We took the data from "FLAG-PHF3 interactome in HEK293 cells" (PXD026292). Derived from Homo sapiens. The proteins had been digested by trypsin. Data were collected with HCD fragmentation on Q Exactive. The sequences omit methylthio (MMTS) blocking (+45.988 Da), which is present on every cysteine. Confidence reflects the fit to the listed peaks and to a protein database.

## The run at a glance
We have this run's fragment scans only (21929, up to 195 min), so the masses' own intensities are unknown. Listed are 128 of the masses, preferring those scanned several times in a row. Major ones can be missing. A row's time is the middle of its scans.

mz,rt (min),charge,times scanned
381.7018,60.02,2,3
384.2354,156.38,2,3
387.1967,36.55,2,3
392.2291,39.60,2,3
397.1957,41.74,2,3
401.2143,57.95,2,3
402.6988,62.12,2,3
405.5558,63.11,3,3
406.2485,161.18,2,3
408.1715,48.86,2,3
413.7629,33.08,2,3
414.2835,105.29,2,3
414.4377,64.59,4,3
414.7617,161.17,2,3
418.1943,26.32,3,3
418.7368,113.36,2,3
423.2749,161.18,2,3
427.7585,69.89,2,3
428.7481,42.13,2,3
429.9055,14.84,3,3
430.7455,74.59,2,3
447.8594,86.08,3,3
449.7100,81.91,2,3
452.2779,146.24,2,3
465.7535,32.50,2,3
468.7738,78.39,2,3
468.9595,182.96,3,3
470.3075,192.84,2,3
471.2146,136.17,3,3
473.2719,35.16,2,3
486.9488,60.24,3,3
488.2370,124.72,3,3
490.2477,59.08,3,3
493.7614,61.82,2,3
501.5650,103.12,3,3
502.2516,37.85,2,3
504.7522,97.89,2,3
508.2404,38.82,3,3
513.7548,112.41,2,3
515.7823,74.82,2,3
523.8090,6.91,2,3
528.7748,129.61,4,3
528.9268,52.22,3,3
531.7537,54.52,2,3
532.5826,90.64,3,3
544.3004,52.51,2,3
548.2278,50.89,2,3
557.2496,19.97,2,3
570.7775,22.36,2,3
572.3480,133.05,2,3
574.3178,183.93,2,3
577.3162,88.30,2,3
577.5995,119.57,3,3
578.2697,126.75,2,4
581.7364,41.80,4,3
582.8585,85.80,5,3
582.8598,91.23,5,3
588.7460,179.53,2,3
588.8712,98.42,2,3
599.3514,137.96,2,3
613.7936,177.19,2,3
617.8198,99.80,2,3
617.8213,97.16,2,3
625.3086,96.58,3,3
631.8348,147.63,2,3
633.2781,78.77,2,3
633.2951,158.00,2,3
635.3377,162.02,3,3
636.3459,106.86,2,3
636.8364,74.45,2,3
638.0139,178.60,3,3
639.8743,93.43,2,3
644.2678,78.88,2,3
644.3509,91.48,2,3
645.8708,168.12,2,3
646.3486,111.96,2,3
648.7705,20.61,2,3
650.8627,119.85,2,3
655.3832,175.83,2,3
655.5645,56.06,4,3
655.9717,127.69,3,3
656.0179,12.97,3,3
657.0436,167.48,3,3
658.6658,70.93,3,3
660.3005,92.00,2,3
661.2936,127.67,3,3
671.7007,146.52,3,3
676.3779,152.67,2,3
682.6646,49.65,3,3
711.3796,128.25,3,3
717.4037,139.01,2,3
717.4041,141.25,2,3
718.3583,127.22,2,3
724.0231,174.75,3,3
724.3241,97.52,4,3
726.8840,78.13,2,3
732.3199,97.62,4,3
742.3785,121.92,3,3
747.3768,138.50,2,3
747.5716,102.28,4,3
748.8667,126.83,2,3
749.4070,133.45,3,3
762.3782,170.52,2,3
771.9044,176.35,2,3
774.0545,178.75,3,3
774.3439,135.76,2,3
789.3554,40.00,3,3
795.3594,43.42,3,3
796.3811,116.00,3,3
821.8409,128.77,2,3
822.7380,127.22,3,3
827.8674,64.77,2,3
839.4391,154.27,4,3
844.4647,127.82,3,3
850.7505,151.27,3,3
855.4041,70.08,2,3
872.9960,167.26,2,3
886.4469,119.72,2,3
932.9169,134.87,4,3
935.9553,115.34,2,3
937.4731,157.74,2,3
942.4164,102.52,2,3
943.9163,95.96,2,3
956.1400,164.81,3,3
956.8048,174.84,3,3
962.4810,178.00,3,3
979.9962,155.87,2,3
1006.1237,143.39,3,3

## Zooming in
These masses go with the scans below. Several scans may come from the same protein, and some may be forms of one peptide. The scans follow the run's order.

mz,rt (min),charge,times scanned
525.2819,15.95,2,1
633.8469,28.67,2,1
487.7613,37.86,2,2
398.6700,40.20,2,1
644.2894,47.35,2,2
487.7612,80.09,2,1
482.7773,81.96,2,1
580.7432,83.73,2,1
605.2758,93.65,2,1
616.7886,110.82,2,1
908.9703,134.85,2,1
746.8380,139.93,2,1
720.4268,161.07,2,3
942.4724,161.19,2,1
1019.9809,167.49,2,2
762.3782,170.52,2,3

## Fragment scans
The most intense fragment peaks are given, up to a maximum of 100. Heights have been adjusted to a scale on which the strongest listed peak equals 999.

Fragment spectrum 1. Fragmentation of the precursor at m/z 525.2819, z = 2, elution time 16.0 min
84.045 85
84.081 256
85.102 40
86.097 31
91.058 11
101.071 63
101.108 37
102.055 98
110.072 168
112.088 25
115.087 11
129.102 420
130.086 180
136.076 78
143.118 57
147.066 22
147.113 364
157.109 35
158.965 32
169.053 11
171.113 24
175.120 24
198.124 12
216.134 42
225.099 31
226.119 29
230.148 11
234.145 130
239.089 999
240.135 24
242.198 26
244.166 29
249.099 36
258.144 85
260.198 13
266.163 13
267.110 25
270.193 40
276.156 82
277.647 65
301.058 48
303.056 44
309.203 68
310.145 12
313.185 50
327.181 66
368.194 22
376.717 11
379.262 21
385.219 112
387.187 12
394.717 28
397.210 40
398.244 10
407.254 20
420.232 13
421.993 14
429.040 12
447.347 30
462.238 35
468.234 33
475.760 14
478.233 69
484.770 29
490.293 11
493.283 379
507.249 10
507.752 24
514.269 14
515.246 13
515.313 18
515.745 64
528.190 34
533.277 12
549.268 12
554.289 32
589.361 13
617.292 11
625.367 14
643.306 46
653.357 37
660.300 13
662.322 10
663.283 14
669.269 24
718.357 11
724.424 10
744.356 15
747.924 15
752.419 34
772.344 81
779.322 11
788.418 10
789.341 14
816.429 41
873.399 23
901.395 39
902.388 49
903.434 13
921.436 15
Ions assigned:
ion	m/z
y1 +K	147.113
y2 +S	234.145
y3 +Y	397.210
y5 +M(ox)V	643.306
b2 +RI	270.193
b3 +H	407.254
b4 +M(ox)	554.289
b4 2+	277.647
b5 +V	653.357
b5 2+	327.181
b6 +Y	816.429
y1-H2O	129.102
y1-NH3	130.086
y2-H2O	216.134
b4-CH4SO	490.293
b5-CH4SO	589.361
b6-CH4SO	752.419
a2	242.198
a3	379.262
parent-CH4SO 2+	493.283
immonium K-NH3	84.081
immonium L/I	86.097
immonium K	101.108
immonium H	110.072
immonium R-NH3	112.088
immonium Y	136.076
Proposed sequence: RIHM(ox)VYSK
Assignment confidence: 0.99

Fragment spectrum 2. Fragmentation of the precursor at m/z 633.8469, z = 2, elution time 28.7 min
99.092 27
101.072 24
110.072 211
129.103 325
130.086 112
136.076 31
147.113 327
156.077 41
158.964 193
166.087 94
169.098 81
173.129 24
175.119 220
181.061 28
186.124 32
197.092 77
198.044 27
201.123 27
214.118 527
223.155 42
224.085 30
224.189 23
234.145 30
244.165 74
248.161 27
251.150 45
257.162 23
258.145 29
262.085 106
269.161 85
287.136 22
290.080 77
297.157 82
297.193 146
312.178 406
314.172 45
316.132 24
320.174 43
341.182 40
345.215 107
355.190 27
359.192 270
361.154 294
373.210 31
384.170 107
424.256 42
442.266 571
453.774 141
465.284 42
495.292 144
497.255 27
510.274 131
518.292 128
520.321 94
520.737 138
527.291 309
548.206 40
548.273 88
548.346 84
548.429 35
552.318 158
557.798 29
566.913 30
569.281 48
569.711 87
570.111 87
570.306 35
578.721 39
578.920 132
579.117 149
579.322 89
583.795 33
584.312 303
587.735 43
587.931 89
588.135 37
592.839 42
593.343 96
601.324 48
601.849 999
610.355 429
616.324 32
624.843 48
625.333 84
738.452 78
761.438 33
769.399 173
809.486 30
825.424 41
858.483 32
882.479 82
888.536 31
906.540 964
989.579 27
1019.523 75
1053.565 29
Ions assigned:
ion	m/z
y1 +K	147.113
y2 +T	248.161
y3 +P	345.215
y4 +P	442.266
y6 +PA	610.355
y7 +K	738.452
y8 +A	809.486
y9 +P	906.540
y9 2+	453.774
y10 2+ +M(ox)	527.291
y11 2+ +N	584.312
b2 +VN	214.118
b3 +M(ox)	361.154
b8	825.424
b10 2+ +PP	510.274
y1-H2O	129.103
y1-NH3	130.086
y4-H2O	424.256
y5-H2O	495.292
y9-H2O	888.536
y10-CH4SO	989.579
y11-CH4SO 2+	552.318
b2-NH3	197.092
b3-CH4SO	297.157
b6-CH4SO	593.343
b9-CH4SO	858.483
a2	186.124
parent-CH4SO 2+	601.849
parent-H2O 2+	624.843
parent-NH3 2+	625.333
PA internal	169.098
NM(ox) internal	262.085
PAK internal	297.193
M(ox)PA internal	316.132
PAKPA internal	465.284
Proposed sequence: VNM(ox)PAKPAPPTK
Assignment confidence: 0.99

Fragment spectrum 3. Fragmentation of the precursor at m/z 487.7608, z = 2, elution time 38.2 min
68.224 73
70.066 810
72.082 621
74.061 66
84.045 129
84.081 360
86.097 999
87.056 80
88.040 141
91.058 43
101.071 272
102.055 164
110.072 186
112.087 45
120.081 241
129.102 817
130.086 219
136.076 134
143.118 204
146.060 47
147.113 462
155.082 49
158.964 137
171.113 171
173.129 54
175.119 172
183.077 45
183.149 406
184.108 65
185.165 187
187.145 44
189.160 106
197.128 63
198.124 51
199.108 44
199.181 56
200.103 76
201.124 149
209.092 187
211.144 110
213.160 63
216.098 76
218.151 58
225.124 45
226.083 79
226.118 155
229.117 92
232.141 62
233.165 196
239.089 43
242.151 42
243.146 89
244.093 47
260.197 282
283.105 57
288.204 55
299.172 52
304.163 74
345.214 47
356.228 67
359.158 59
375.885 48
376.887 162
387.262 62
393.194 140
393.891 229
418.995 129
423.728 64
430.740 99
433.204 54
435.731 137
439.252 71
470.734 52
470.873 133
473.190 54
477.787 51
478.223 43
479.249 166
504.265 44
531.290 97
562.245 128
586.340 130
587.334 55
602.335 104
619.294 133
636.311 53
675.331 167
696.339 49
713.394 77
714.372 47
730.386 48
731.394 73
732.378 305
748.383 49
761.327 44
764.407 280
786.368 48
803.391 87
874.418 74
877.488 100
Ions assigned:
ion	m/z
y1 +K	147.113
y2 +L	260.197
y4 +DE	504.265
y5 +D	619.294
y6 +I	732.378
y7 2+ +K	430.740
b2 +NK	243.146
b3 +I	356.228
y1-H2O	129.102
y1-NH3	130.086
y6-H2O	714.372
b2-NH3	226.118
a1	87.056
parent-NH3 2+	479.249
IDDE internal	473.190
immonium E-H2O	84.045
immonium K-NH3	84.081
immonium L/I	86.097
immonium D	88.040
immonium E	102.055
Proposed sequence: NKIDDELK
Assignment confidence: 0.99

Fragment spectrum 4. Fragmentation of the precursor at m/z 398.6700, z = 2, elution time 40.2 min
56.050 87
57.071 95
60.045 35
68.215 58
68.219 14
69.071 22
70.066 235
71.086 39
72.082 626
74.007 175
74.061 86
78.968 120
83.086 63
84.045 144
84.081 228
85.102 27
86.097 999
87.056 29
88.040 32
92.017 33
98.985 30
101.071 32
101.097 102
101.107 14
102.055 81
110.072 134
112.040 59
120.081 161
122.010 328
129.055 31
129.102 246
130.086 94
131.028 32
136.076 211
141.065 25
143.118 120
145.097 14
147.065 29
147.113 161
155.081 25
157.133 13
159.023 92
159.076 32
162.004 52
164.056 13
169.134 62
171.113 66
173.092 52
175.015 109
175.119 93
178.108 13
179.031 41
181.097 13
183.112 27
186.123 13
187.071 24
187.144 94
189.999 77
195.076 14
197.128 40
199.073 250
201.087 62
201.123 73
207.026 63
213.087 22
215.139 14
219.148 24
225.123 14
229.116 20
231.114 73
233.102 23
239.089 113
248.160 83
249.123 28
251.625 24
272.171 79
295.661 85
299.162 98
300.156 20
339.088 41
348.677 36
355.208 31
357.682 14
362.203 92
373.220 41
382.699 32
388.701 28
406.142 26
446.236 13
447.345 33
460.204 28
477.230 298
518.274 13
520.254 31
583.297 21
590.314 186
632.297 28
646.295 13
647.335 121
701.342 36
Ions assigned:
ion	m/z
y1 +K	147.113
y2 +T	248.160
y3 +N	362.203
y4 +D	477.230
y5 +L	590.314
y5 2+	295.661
y6 +G	647.335
b2 +CG	207.026
y1-H2O	129.102
y1-NH3	130.086
y4-NH3	460.204
a1	122.010
a2	179.031
immonium T	74.061
immonium K-NH3	84.081
immonium L/I	86.097
immonium N	87.056
immonium D	88.040
immonium K	101.107
Proposed sequence: CGLDNTK
Assignment confidence: 0.99

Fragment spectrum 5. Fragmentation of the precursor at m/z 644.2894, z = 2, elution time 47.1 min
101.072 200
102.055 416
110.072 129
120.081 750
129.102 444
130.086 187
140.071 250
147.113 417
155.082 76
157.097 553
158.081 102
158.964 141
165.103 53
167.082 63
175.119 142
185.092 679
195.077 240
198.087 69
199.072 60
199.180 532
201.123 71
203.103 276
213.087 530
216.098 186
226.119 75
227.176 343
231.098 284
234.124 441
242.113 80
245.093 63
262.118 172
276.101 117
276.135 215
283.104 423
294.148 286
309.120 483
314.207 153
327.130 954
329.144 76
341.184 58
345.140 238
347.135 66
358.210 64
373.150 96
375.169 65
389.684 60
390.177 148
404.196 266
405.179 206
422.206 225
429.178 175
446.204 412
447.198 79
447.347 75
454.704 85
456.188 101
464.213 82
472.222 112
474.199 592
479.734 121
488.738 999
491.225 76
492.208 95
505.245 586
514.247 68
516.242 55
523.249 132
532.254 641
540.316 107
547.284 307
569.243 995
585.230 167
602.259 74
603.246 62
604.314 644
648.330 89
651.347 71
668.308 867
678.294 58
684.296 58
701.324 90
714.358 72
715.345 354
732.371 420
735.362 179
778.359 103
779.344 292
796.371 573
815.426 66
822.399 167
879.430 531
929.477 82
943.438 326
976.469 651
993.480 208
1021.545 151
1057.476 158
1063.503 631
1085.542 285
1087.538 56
Ions assigned:
ion	m/z
y1 +K	147.113
y2 +M(ox)	294.148
y3 +Q	422.206
y4 +M(ox)	569.243
y5 +V	668.308
y6 +Q	796.371
y7 +F	943.438
y7 2+	472.222
y8 +N	1057.476
b2 +ET	231.098
b3 +N	345.140
b4 +F	492.208
y1-H2O	129.102
y1-NH3	130.086
y2-H2O	276.135
y3-CH4SO	358.210
y3-H2O	404.196
y3-NH3	405.179
y4-CH4SO	505.245
y5-CH4SO	604.314
y6-CH4SO	732.371
y6-NH3	779.344
y6-NH3 2+	390.177
y8-CH4SO	993.480
b2-H2O	213.087
b3-H2O	327.130
b4-H2O	474.199
b5-H2O	602.259
b5-NH3	603.246
b6-H2O	701.324
a1	102.055
a2	203.103
a4	464.213
QVM(ox) internal	375.169
TNFQ internal	491.225
immonium Q	101.072
immonium F	120.081
Proposed sequence: ETNFQVM(ox)QM(ox)K
Assignment confidence: 0.99

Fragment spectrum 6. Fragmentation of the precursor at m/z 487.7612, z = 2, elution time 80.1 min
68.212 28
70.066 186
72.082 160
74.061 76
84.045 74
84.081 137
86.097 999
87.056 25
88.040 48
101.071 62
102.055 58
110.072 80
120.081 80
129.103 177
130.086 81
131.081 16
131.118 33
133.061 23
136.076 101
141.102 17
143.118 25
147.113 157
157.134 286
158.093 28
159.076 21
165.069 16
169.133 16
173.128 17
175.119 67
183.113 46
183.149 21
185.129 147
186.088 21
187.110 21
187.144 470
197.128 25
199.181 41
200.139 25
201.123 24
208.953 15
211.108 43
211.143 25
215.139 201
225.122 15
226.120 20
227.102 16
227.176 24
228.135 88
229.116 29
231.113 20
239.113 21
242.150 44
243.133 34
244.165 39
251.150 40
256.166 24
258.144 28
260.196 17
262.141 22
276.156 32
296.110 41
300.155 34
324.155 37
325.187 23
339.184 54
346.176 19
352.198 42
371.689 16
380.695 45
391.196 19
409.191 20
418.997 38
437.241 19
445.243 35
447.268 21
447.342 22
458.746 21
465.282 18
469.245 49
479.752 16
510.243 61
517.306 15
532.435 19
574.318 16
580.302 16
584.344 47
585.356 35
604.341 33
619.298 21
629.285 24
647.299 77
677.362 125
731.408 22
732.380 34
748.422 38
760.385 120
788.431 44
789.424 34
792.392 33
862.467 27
Ions assigned:
ion	m/z
y1 +K	147.113
y2 +C	296.110
y3 +L	409.191
y4 +T	510.243
y5 +H	647.299
y5 2+	324.155
y6 +L	760.385
y6 2+	380.695
y7 2+ +L	437.241
b2 +TL	215.139
b4 +LH	465.282
y1-H2O	129.103
y1-NH3	130.086
y5-H2O	629.285
y6-H2O 2+	371.689
b2-H2O	197.128
b4-H2O	447.268
a1	74.061
a2	187.144
LL-CO internal	199.181
LL internal	227.176
HT internal	239.113
LH internal	251.150
LHT internal	352.198
immonium K-NH3	84.081
immonium L/I	86.097
immonium H	110.072
Proposed sequence: TLLHTLCK
Assignment confidence: 0.99

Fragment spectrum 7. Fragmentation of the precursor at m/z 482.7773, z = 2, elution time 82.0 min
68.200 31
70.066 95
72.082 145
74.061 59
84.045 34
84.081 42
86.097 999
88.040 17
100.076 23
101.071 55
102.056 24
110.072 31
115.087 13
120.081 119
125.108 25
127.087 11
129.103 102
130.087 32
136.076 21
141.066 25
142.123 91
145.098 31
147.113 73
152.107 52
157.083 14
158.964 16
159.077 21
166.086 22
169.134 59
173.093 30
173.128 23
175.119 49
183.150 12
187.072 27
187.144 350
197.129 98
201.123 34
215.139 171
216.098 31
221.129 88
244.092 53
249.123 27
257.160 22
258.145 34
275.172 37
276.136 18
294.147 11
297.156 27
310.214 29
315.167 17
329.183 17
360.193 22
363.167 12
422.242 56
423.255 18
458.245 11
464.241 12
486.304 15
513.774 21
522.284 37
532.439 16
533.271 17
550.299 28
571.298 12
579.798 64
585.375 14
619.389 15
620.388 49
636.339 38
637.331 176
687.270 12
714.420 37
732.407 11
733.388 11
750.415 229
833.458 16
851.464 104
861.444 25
Ions assigned:
ion	m/z
y1 +K	147.113
y2 +Q	275.172
y3 +F	422.242
y4 +Q	550.299
y5 +S	637.331
y6 +L	750.415
y7 +T	851.464
b2 +LT	215.139
y1-H2O	129.103
y1-NH3	130.087
y2-H2O	257.160
y2-NH3	258.145
y4-NH3	533.271
y6-H2O	732.407
y6-NH3	733.388
y7-H2O	833.458
b2-H2O	197.129
b3-H2O	310.214
a2	187.144
LS-CO internal	173.128
LS internal	201.123
SQ internal	216.098
QF internal	276.136
LSQ internal	329.183
SQF internal	363.167
immonium T	74.061
immonium Q-NH3	84.045
immonium K-NH3	84.081
immonium L/I	86.097
immonium Q	101.071
immonium F	120.081
Proposed sequence: LTLSQFQK
Assignment confidence: 0.99

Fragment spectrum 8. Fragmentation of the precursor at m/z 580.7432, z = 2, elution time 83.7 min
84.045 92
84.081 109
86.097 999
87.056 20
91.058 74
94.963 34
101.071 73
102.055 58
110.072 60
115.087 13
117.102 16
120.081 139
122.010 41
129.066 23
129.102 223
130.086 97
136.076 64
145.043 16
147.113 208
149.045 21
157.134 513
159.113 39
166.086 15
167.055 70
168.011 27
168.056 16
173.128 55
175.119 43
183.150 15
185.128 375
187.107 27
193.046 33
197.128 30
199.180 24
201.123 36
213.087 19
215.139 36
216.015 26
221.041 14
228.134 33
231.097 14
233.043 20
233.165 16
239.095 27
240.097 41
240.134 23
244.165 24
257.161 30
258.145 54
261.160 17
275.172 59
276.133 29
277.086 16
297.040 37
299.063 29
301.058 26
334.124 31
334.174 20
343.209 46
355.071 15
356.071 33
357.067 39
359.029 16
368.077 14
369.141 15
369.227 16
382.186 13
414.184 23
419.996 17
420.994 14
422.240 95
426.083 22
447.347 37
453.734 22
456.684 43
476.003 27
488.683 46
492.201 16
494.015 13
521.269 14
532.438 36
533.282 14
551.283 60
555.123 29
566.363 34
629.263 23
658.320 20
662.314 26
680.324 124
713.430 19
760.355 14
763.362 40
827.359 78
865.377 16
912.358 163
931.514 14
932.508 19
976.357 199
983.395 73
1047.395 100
Ions assigned:
ion	m/z
y1 +K	147.113
y2 +Q	275.172
y3 +F	422.240
y4 +E	551.283
y5 +E	680.324
y6 +M(ox)	827.359
y6 2+	414.184
y7 +C	976.357
y7 2+	488.683
y8 +A	1047.395
b2 +LA	185.128
b3 +C	334.124
y1-H2O	129.102
y1-NH3	130.086
y2-H2O	257.161
y2-NH3	258.145
y5-H2O	662.314
y6-CH4SO	763.362
y6-CH4SO 2+	382.186
y7-CH4SO	912.358
y7-CH4SO 2+	456.684
y8-CH4SO	983.395
a2	157.134
AC-CO internal	193.046
AC internal	221.041
FQ internal	276.133
M(ox)E internal	277.086
CM(ox) internal	297.040
ACM(ox) internal	368.077
CM(ox)E internal	426.083
CM(ox)EE internal	555.123
immonium E-H2O	84.045
immonium K-NH3	84.081
immonium L/I	86.097
immonium Q	101.071
immonium E	102.055
immonium F	120.081
Proposed sequence: LACM(ox)EEFQK
Assignment confidence: 0.99

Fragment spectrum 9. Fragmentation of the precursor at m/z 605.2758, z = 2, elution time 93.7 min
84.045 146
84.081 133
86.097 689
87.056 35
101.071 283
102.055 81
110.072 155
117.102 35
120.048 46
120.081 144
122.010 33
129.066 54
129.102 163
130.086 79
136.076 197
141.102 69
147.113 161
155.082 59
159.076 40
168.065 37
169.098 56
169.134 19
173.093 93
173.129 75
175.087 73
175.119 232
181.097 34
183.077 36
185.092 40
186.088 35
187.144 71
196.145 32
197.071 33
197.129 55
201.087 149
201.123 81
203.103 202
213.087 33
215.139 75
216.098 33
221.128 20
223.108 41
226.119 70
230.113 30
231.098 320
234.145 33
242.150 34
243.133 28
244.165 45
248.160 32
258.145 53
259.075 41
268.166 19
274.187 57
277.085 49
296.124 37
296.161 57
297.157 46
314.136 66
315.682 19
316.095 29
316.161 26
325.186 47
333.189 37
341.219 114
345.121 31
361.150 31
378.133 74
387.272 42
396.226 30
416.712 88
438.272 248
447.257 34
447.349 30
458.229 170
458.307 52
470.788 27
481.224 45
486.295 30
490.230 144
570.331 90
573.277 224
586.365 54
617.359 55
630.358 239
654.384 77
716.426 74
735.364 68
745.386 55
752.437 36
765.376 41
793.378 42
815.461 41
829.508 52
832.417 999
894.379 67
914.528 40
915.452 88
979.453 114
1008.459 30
Ions assigned:
ion	m/z
y1 +R	175.119
y2 +V	274.187
y3 +L	387.272
y4 +A	458.307
y5 +Q	586.365
y6 +C	735.364
y7 +P	832.417
y7 2+	416.712
y8 +M(ox)	979.453
y8 2+	490.230
b2 +TE	231.098
b3 +M(ox)	378.133
y8-CH4SO	915.452
y8-CH4SO 2+	458.229
b2-H2O	213.087
b3-CH4SO	314.136
a2	203.103
parent-CH4SO 2+	573.277
immonium E-H2O	84.045
immonium L/I	86.097
immonium Q	101.071
immonium E	102.055
Proposed sequence: TEM(ox)PCQALVR
Assignment confidence: 0.99

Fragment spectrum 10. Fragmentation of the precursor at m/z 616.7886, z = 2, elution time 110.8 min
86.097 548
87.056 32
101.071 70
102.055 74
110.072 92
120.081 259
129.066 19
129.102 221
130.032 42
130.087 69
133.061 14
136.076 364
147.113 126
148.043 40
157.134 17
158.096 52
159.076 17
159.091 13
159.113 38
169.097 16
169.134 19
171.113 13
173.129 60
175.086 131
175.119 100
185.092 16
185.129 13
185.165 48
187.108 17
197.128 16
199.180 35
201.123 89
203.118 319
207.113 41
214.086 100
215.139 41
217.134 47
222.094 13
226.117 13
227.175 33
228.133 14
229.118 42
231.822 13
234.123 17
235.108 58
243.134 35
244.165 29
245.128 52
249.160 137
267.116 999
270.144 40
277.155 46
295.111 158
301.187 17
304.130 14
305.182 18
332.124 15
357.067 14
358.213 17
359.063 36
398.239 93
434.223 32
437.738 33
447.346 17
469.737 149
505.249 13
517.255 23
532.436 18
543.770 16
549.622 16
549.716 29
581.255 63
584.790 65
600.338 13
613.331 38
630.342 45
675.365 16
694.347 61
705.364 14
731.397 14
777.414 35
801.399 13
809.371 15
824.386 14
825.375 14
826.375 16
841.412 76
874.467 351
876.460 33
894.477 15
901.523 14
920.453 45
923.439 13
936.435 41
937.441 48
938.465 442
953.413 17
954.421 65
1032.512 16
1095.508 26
Ions assigned:
ion	m/z
y1 +K	147.113
y3 +GT	305.182
y4 +E	434.223
y5 +M(ox)	581.255
y6 +I	694.347
y7 +F	841.412
y8 +P	938.465
y8 2+	469.737
b2 +M(ox)F	295.111
y1-H2O	129.102
y1-NH3	130.087
y6-CH4SO	630.342
y7-CH4SO	777.414
y7-NH3	824.386
y8-CH4SO	874.467
y8-H2O	920.453
y8-CH4SO 2+	437.738
a2	267.116
parent-CH4SO 2+	584.790
GT internal	159.076
FP-CO internal	217.134
FP internal	245.128
PFI internal	358.213
PFIM(ox) internal	505.249
immonium L/I	86.097
immonium E	102.055
immonium F	120.081
Proposed sequence: M(ox)FPFIM(ox)EGTK
Assignment confidence: 0.99

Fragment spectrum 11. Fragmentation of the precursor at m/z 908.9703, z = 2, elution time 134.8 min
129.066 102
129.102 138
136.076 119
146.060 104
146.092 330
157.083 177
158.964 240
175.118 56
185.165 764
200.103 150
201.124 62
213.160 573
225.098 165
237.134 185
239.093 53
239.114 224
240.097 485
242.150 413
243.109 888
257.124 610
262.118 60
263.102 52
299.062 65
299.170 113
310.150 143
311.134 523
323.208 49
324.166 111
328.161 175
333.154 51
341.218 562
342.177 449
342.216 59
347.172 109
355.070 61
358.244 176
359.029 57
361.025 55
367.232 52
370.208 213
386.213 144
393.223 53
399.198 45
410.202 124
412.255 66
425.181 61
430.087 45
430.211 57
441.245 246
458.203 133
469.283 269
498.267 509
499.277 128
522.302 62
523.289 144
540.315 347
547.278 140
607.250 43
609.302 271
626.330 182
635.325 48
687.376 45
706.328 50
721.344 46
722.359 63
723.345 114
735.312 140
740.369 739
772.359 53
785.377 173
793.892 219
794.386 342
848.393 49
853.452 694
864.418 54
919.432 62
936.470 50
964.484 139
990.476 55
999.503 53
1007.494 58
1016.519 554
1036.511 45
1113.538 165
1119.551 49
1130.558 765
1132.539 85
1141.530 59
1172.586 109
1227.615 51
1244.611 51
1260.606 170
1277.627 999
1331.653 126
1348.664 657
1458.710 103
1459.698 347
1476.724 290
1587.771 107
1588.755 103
Ions assigned:
ion	m/z
y2 +HS	243.109
y3 +V	342.177
y4 +V	441.245
y5 +G	498.267
y6 +Q	626.330
y7 +N	740.369
y8 +L	853.452
y9 +Y	1016.519
y10 +N	1130.558
y11 +F	1277.627
y12 +A	1348.664
y13 +Q	1476.724
b2 +VL	213.160
b3 +Q	341.218
b5 +QA	540.315
b6 +F	687.376
b8 +NY	964.484
y2-H2O	225.098
y3-H2O	324.166
y6-NH3	609.302
y7-H2O	722.359
y7-NH3	723.345
y10-NH3	1113.538
y11-NH3	1260.606
y13-NH3	1459.698
y14-H2O 2+	793.892
y14-NH3 2+	794.386
b3-H2O	323.208
b5-H2O	522.302
b5-NH3	523.289
a2	185.165
QA internal	200.103
VH internal	237.134
LQ internal	242.150
QQ internal	257.124
FN internal	262.118
QQA internal	328.161
AFN internal	333.154
QAF internal	347.172
LQQ internal	370.208
GVVH internal	393.223
NQGV internal	399.198
FNY internal	425.181
immonium Y	136.076
Proposed sequence: VLQQAFNYLNQGVVHS
Assignment confidence: 0.99

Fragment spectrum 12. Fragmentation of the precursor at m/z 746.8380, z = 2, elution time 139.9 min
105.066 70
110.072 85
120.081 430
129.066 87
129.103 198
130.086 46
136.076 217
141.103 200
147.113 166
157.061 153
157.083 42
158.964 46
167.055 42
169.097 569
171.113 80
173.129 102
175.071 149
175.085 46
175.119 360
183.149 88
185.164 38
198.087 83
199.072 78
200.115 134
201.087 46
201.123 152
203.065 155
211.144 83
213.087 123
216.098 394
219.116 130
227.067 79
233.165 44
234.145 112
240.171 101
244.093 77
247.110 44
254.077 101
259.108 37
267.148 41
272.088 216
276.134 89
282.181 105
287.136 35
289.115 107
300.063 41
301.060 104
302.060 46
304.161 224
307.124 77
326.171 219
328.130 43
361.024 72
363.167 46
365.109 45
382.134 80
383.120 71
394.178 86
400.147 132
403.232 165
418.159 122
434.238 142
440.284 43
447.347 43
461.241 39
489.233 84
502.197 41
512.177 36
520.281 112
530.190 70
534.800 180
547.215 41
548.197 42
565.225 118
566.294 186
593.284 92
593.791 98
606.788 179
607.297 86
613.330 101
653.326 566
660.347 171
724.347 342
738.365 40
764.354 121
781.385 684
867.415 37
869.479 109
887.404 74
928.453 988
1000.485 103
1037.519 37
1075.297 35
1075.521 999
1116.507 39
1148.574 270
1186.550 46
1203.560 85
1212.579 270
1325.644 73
Ions assigned:
ion	m/z
y1 +R	175.119
y2 +E	304.161
y3 +V	403.232
y4 +Y	566.294
y5 +S	653.326
y6 +Q	781.385
y7 +F	928.453
y8 +F	1075.521
b2 +N(deam)S	203.065
b4 +SQ	418.159
b5 +F	565.225
y2-NH3	287.136
y6-NH3	764.354
y9-NH3	1186.550
y9-H2O 2+	593.284
b3-H2O	272.088
b4-H2O	400.147
b5-H2O	547.215
b5-NH3	548.197
a2	175.071
SQ-H2O internal	198.087
SQ internal	216.098
QF internal	276.134
SQF internal	363.167
immonium F	120.081
immonium Y	136.076
y9-H2O 2+ M+1	593.791
Proposed sequence: N(deam)SSQFFQSYVER
Assignment confidence: 0.99

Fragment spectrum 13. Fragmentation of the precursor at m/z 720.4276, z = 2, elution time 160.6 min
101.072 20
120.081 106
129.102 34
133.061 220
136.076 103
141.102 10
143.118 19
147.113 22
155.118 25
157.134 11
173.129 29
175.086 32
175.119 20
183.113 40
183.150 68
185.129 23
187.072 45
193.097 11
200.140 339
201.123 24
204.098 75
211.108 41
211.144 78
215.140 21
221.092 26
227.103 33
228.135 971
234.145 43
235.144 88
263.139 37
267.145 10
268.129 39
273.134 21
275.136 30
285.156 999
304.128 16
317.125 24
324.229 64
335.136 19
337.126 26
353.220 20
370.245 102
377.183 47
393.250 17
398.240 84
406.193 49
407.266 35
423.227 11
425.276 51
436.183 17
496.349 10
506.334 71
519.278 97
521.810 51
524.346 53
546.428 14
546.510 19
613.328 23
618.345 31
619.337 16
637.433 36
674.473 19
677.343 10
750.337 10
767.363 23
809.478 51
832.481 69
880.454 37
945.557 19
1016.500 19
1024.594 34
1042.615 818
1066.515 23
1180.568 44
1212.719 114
Ions assigned:
ion	m/z
y1 +K	147.113
y2 +S	234.145
y4 +GD	406.193
y5 +L	519.278
y6 +V	618.345
y8 +IT	832.481
y9 +I	945.557
y10 +P	1042.615
y10 2+	521.810
y12 +GI	1212.719
b2 +NL	228.135
b3 +G	285.156
b4 +I	398.240
y1-H2O	129.102
b2-NH3	211.108
b3-H2O	267.145
b3-NH3	268.129
a2	200.140
a4	370.245
TV-CO internal	173.129
TV-H2O internal	183.113
IP-CO internal	183.150
TV internal	201.123
IP internal	211.144
IT internal	215.140
IPI internal	324.229
PIIT internal	425.276
PIITV internal	524.346
PIITVL internal	637.433
Proposed sequence: NLGIPIITVLGDSK
Assignment confidence: 0.99

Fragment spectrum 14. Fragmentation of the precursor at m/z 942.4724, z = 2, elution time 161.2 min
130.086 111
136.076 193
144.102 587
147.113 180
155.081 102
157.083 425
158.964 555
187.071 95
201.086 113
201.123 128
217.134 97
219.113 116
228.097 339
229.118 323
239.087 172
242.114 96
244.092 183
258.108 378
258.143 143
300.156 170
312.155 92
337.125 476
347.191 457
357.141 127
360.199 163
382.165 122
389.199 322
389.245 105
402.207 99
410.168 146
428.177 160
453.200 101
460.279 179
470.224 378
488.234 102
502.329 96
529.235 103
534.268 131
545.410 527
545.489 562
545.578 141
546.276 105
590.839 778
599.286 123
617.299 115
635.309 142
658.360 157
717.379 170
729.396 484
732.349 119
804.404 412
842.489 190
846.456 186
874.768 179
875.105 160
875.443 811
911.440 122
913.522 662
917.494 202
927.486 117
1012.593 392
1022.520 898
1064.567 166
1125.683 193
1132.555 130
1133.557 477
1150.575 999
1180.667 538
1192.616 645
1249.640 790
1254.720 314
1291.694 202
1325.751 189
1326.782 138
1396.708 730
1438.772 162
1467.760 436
Ions assigned:
ion	m/z
y3 +NAR	360.199
y6 +QAV	658.360
y7 +A	729.396
y8 +L	842.489
y9 +A	913.522
y10 +V	1012.593
y11 +L	1125.683
y12 +E	1254.720
y13 +A	1325.751
b2 +NE	244.092
Proposed sequence: NEEDAAELVALAQAVNAR
Assignment confidence: 0.90

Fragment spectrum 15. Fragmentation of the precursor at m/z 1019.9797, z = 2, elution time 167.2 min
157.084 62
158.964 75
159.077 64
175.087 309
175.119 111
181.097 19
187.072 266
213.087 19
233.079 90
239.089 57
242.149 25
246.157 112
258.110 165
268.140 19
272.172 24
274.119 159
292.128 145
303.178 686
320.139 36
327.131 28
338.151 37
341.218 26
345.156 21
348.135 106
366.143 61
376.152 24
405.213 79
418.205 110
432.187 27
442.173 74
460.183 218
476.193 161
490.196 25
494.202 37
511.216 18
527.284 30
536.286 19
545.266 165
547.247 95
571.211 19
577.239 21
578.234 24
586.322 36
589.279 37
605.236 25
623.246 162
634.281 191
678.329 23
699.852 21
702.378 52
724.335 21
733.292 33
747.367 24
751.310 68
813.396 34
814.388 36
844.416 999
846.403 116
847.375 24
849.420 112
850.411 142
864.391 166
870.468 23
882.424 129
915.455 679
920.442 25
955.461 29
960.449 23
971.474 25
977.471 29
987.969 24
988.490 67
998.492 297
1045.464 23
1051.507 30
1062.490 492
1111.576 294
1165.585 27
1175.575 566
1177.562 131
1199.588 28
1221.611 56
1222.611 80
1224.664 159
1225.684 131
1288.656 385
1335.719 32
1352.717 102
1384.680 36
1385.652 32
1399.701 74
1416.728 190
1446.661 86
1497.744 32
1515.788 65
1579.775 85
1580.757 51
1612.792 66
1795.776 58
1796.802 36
Ions assigned:
ion	m/z
y1 +R	175.119
y2 +Q	303.178
y3 +D	418.205
y4 +E	547.247
y5 +S	634.281
y6 +L	747.367
y7 +P	844.416
y8 +A	915.455
y9 +M(ox)	1062.490
y10 +L	1175.575
y11 +L	1288.656
y12 +Q	1416.728
y13 +Y	1579.775
b2 +DA	187.072
b3 +A	258.110
b4 +W(ox)	460.183
b5 +Y	623.246
b6 +Q	751.310
b7 +L	864.391
b8 +L	977.471
y9-CH4SO	998.492
y9-NH3	1045.464
y10-CH4SO	1111.576
y11-CH4SO	1224.664
y12-CH4SO	1352.717
y12-NH3	1399.701
y12-H2O 2+	699.852
y13-CH4SO	1515.788
y14-H2O 2+	882.424
b4-H2O	442.173
b5-H2O	605.236
b6-H2O	733.292
b8-NH3	960.449
a2	159.077
a4	432.187
QL internal	242.149
AW(ox) internal	274.119
YQ internal	292.128
W(ox)Y-CO internal	338.151
AAW(ox) internal	345.156
W(ox)Y internal	366.143
YQL internal	405.213
W(ox)YQ internal	494.202
Proposed sequence: DAAW(ox)YQLLM(ox)APLSEDQR
Assignment confidence: 0.90

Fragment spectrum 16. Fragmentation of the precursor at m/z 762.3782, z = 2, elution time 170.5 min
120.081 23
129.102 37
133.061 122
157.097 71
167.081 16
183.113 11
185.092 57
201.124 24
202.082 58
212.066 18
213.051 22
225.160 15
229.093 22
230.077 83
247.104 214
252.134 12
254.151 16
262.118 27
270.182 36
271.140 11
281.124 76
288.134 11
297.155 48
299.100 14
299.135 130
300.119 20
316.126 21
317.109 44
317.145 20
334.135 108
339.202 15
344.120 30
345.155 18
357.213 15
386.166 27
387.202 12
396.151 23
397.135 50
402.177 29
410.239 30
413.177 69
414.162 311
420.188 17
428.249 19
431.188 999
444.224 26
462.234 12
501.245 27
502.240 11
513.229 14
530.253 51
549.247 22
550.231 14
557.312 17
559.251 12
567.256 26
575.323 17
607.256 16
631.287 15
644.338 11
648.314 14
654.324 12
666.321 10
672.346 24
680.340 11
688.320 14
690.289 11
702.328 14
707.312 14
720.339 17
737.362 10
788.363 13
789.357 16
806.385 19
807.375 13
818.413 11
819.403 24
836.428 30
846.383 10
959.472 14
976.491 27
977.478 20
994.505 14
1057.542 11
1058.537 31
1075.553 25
Ions assigned:
ion	m/z
y1 +N	133.061
y2 +N	247.104
y3 +S	334.135
y4 +P	431.188
y5 +V	530.253
y7 +GT	688.320
b2 +GV	157.097
b3 +L	270.182
b4 +S	357.213
b5 +A	428.249
b6 +F	575.323
b8 +NF	836.428
b10 +GT	994.505
y2-H2O	229.093
y2-NH3	230.077
y3-H2O	316.126
y3-NH3	317.109
y4-H2O	413.177
y4-NH3	414.162
y5-NH3	513.229
b4-H2O	339.202
b5-H2O	410.239
b6-H2O	557.312
b8-H2O	818.413
b8-NH3	819.403
b10-H2O	976.491
b10-NH3	977.478
b11-H2O	1075.553
a2	129.102
PS-H2O internal	167.081
LS-H2O internal	183.113
PS internal	185.092
LS internal	201.124
SN internal	202.082
FN internal	262.118
PSN-H2O internal	281.124
PSN internal	299.135
SAFN internal	420.188
immonium F	120.081
Proposed sequence: GVLSAFNFGTVPSNN
Assignment confidence: 0.99

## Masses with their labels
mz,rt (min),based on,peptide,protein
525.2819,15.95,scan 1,RIHM(ox)VYSK,SNRNP70
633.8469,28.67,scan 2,VNM(ox)PAKPAPPTK,CKAP5
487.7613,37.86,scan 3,NKIDDELK,DYNC2H1
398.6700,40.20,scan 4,CGLDNTK,CKAP5
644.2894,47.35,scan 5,ETNFQVM(ox)QM(ox)K,CKAP5
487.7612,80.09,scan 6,TLLHTLCK,CKAP5
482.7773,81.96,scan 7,LTLSQFQK,NUP93
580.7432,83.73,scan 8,LACM(ox)EEFQK,CKAP5
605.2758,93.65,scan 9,TEM(ox)PCQALVR,CKAP5
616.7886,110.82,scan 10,M(ox)FPFIM(ox)EGTK,CKAP5
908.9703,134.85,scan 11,VLQQAFNYLNQGVVHS,IPO8
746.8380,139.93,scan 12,N(deam)SSQFFQSYVER,CKAP5
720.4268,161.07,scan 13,NLGIPIITVLGDSK,CKAP5
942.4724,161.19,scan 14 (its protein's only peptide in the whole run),NEEDAAELVALAQAVNAR,UBA1 (rests on one peptide)
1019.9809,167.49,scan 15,DAAW(ox)YQLLM(ox)APLSEDQR,IPO8
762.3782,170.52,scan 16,GVLSAFNFGTVPSNN,IPO8

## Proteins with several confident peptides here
- Scans 2, 4, 5, 6, 8, 9, 10, 12 and 13: 9 peptides of Cytoskeleton-associated protein 5 (CKAP5, Q14008). These scans cover residues 617-625, 633-642, 652-661, 941-954, 1078-1089, 1325-1334, 1762-1769, 1871-1882 and 1946-1952 of its 2032 residues.
- Scans 11, 15 and 16: 3 peptides of Importin-8 (IPO8, O15397). These scans cover residues 322-337, 972-988 and 1023-1037 of its 1037 residues.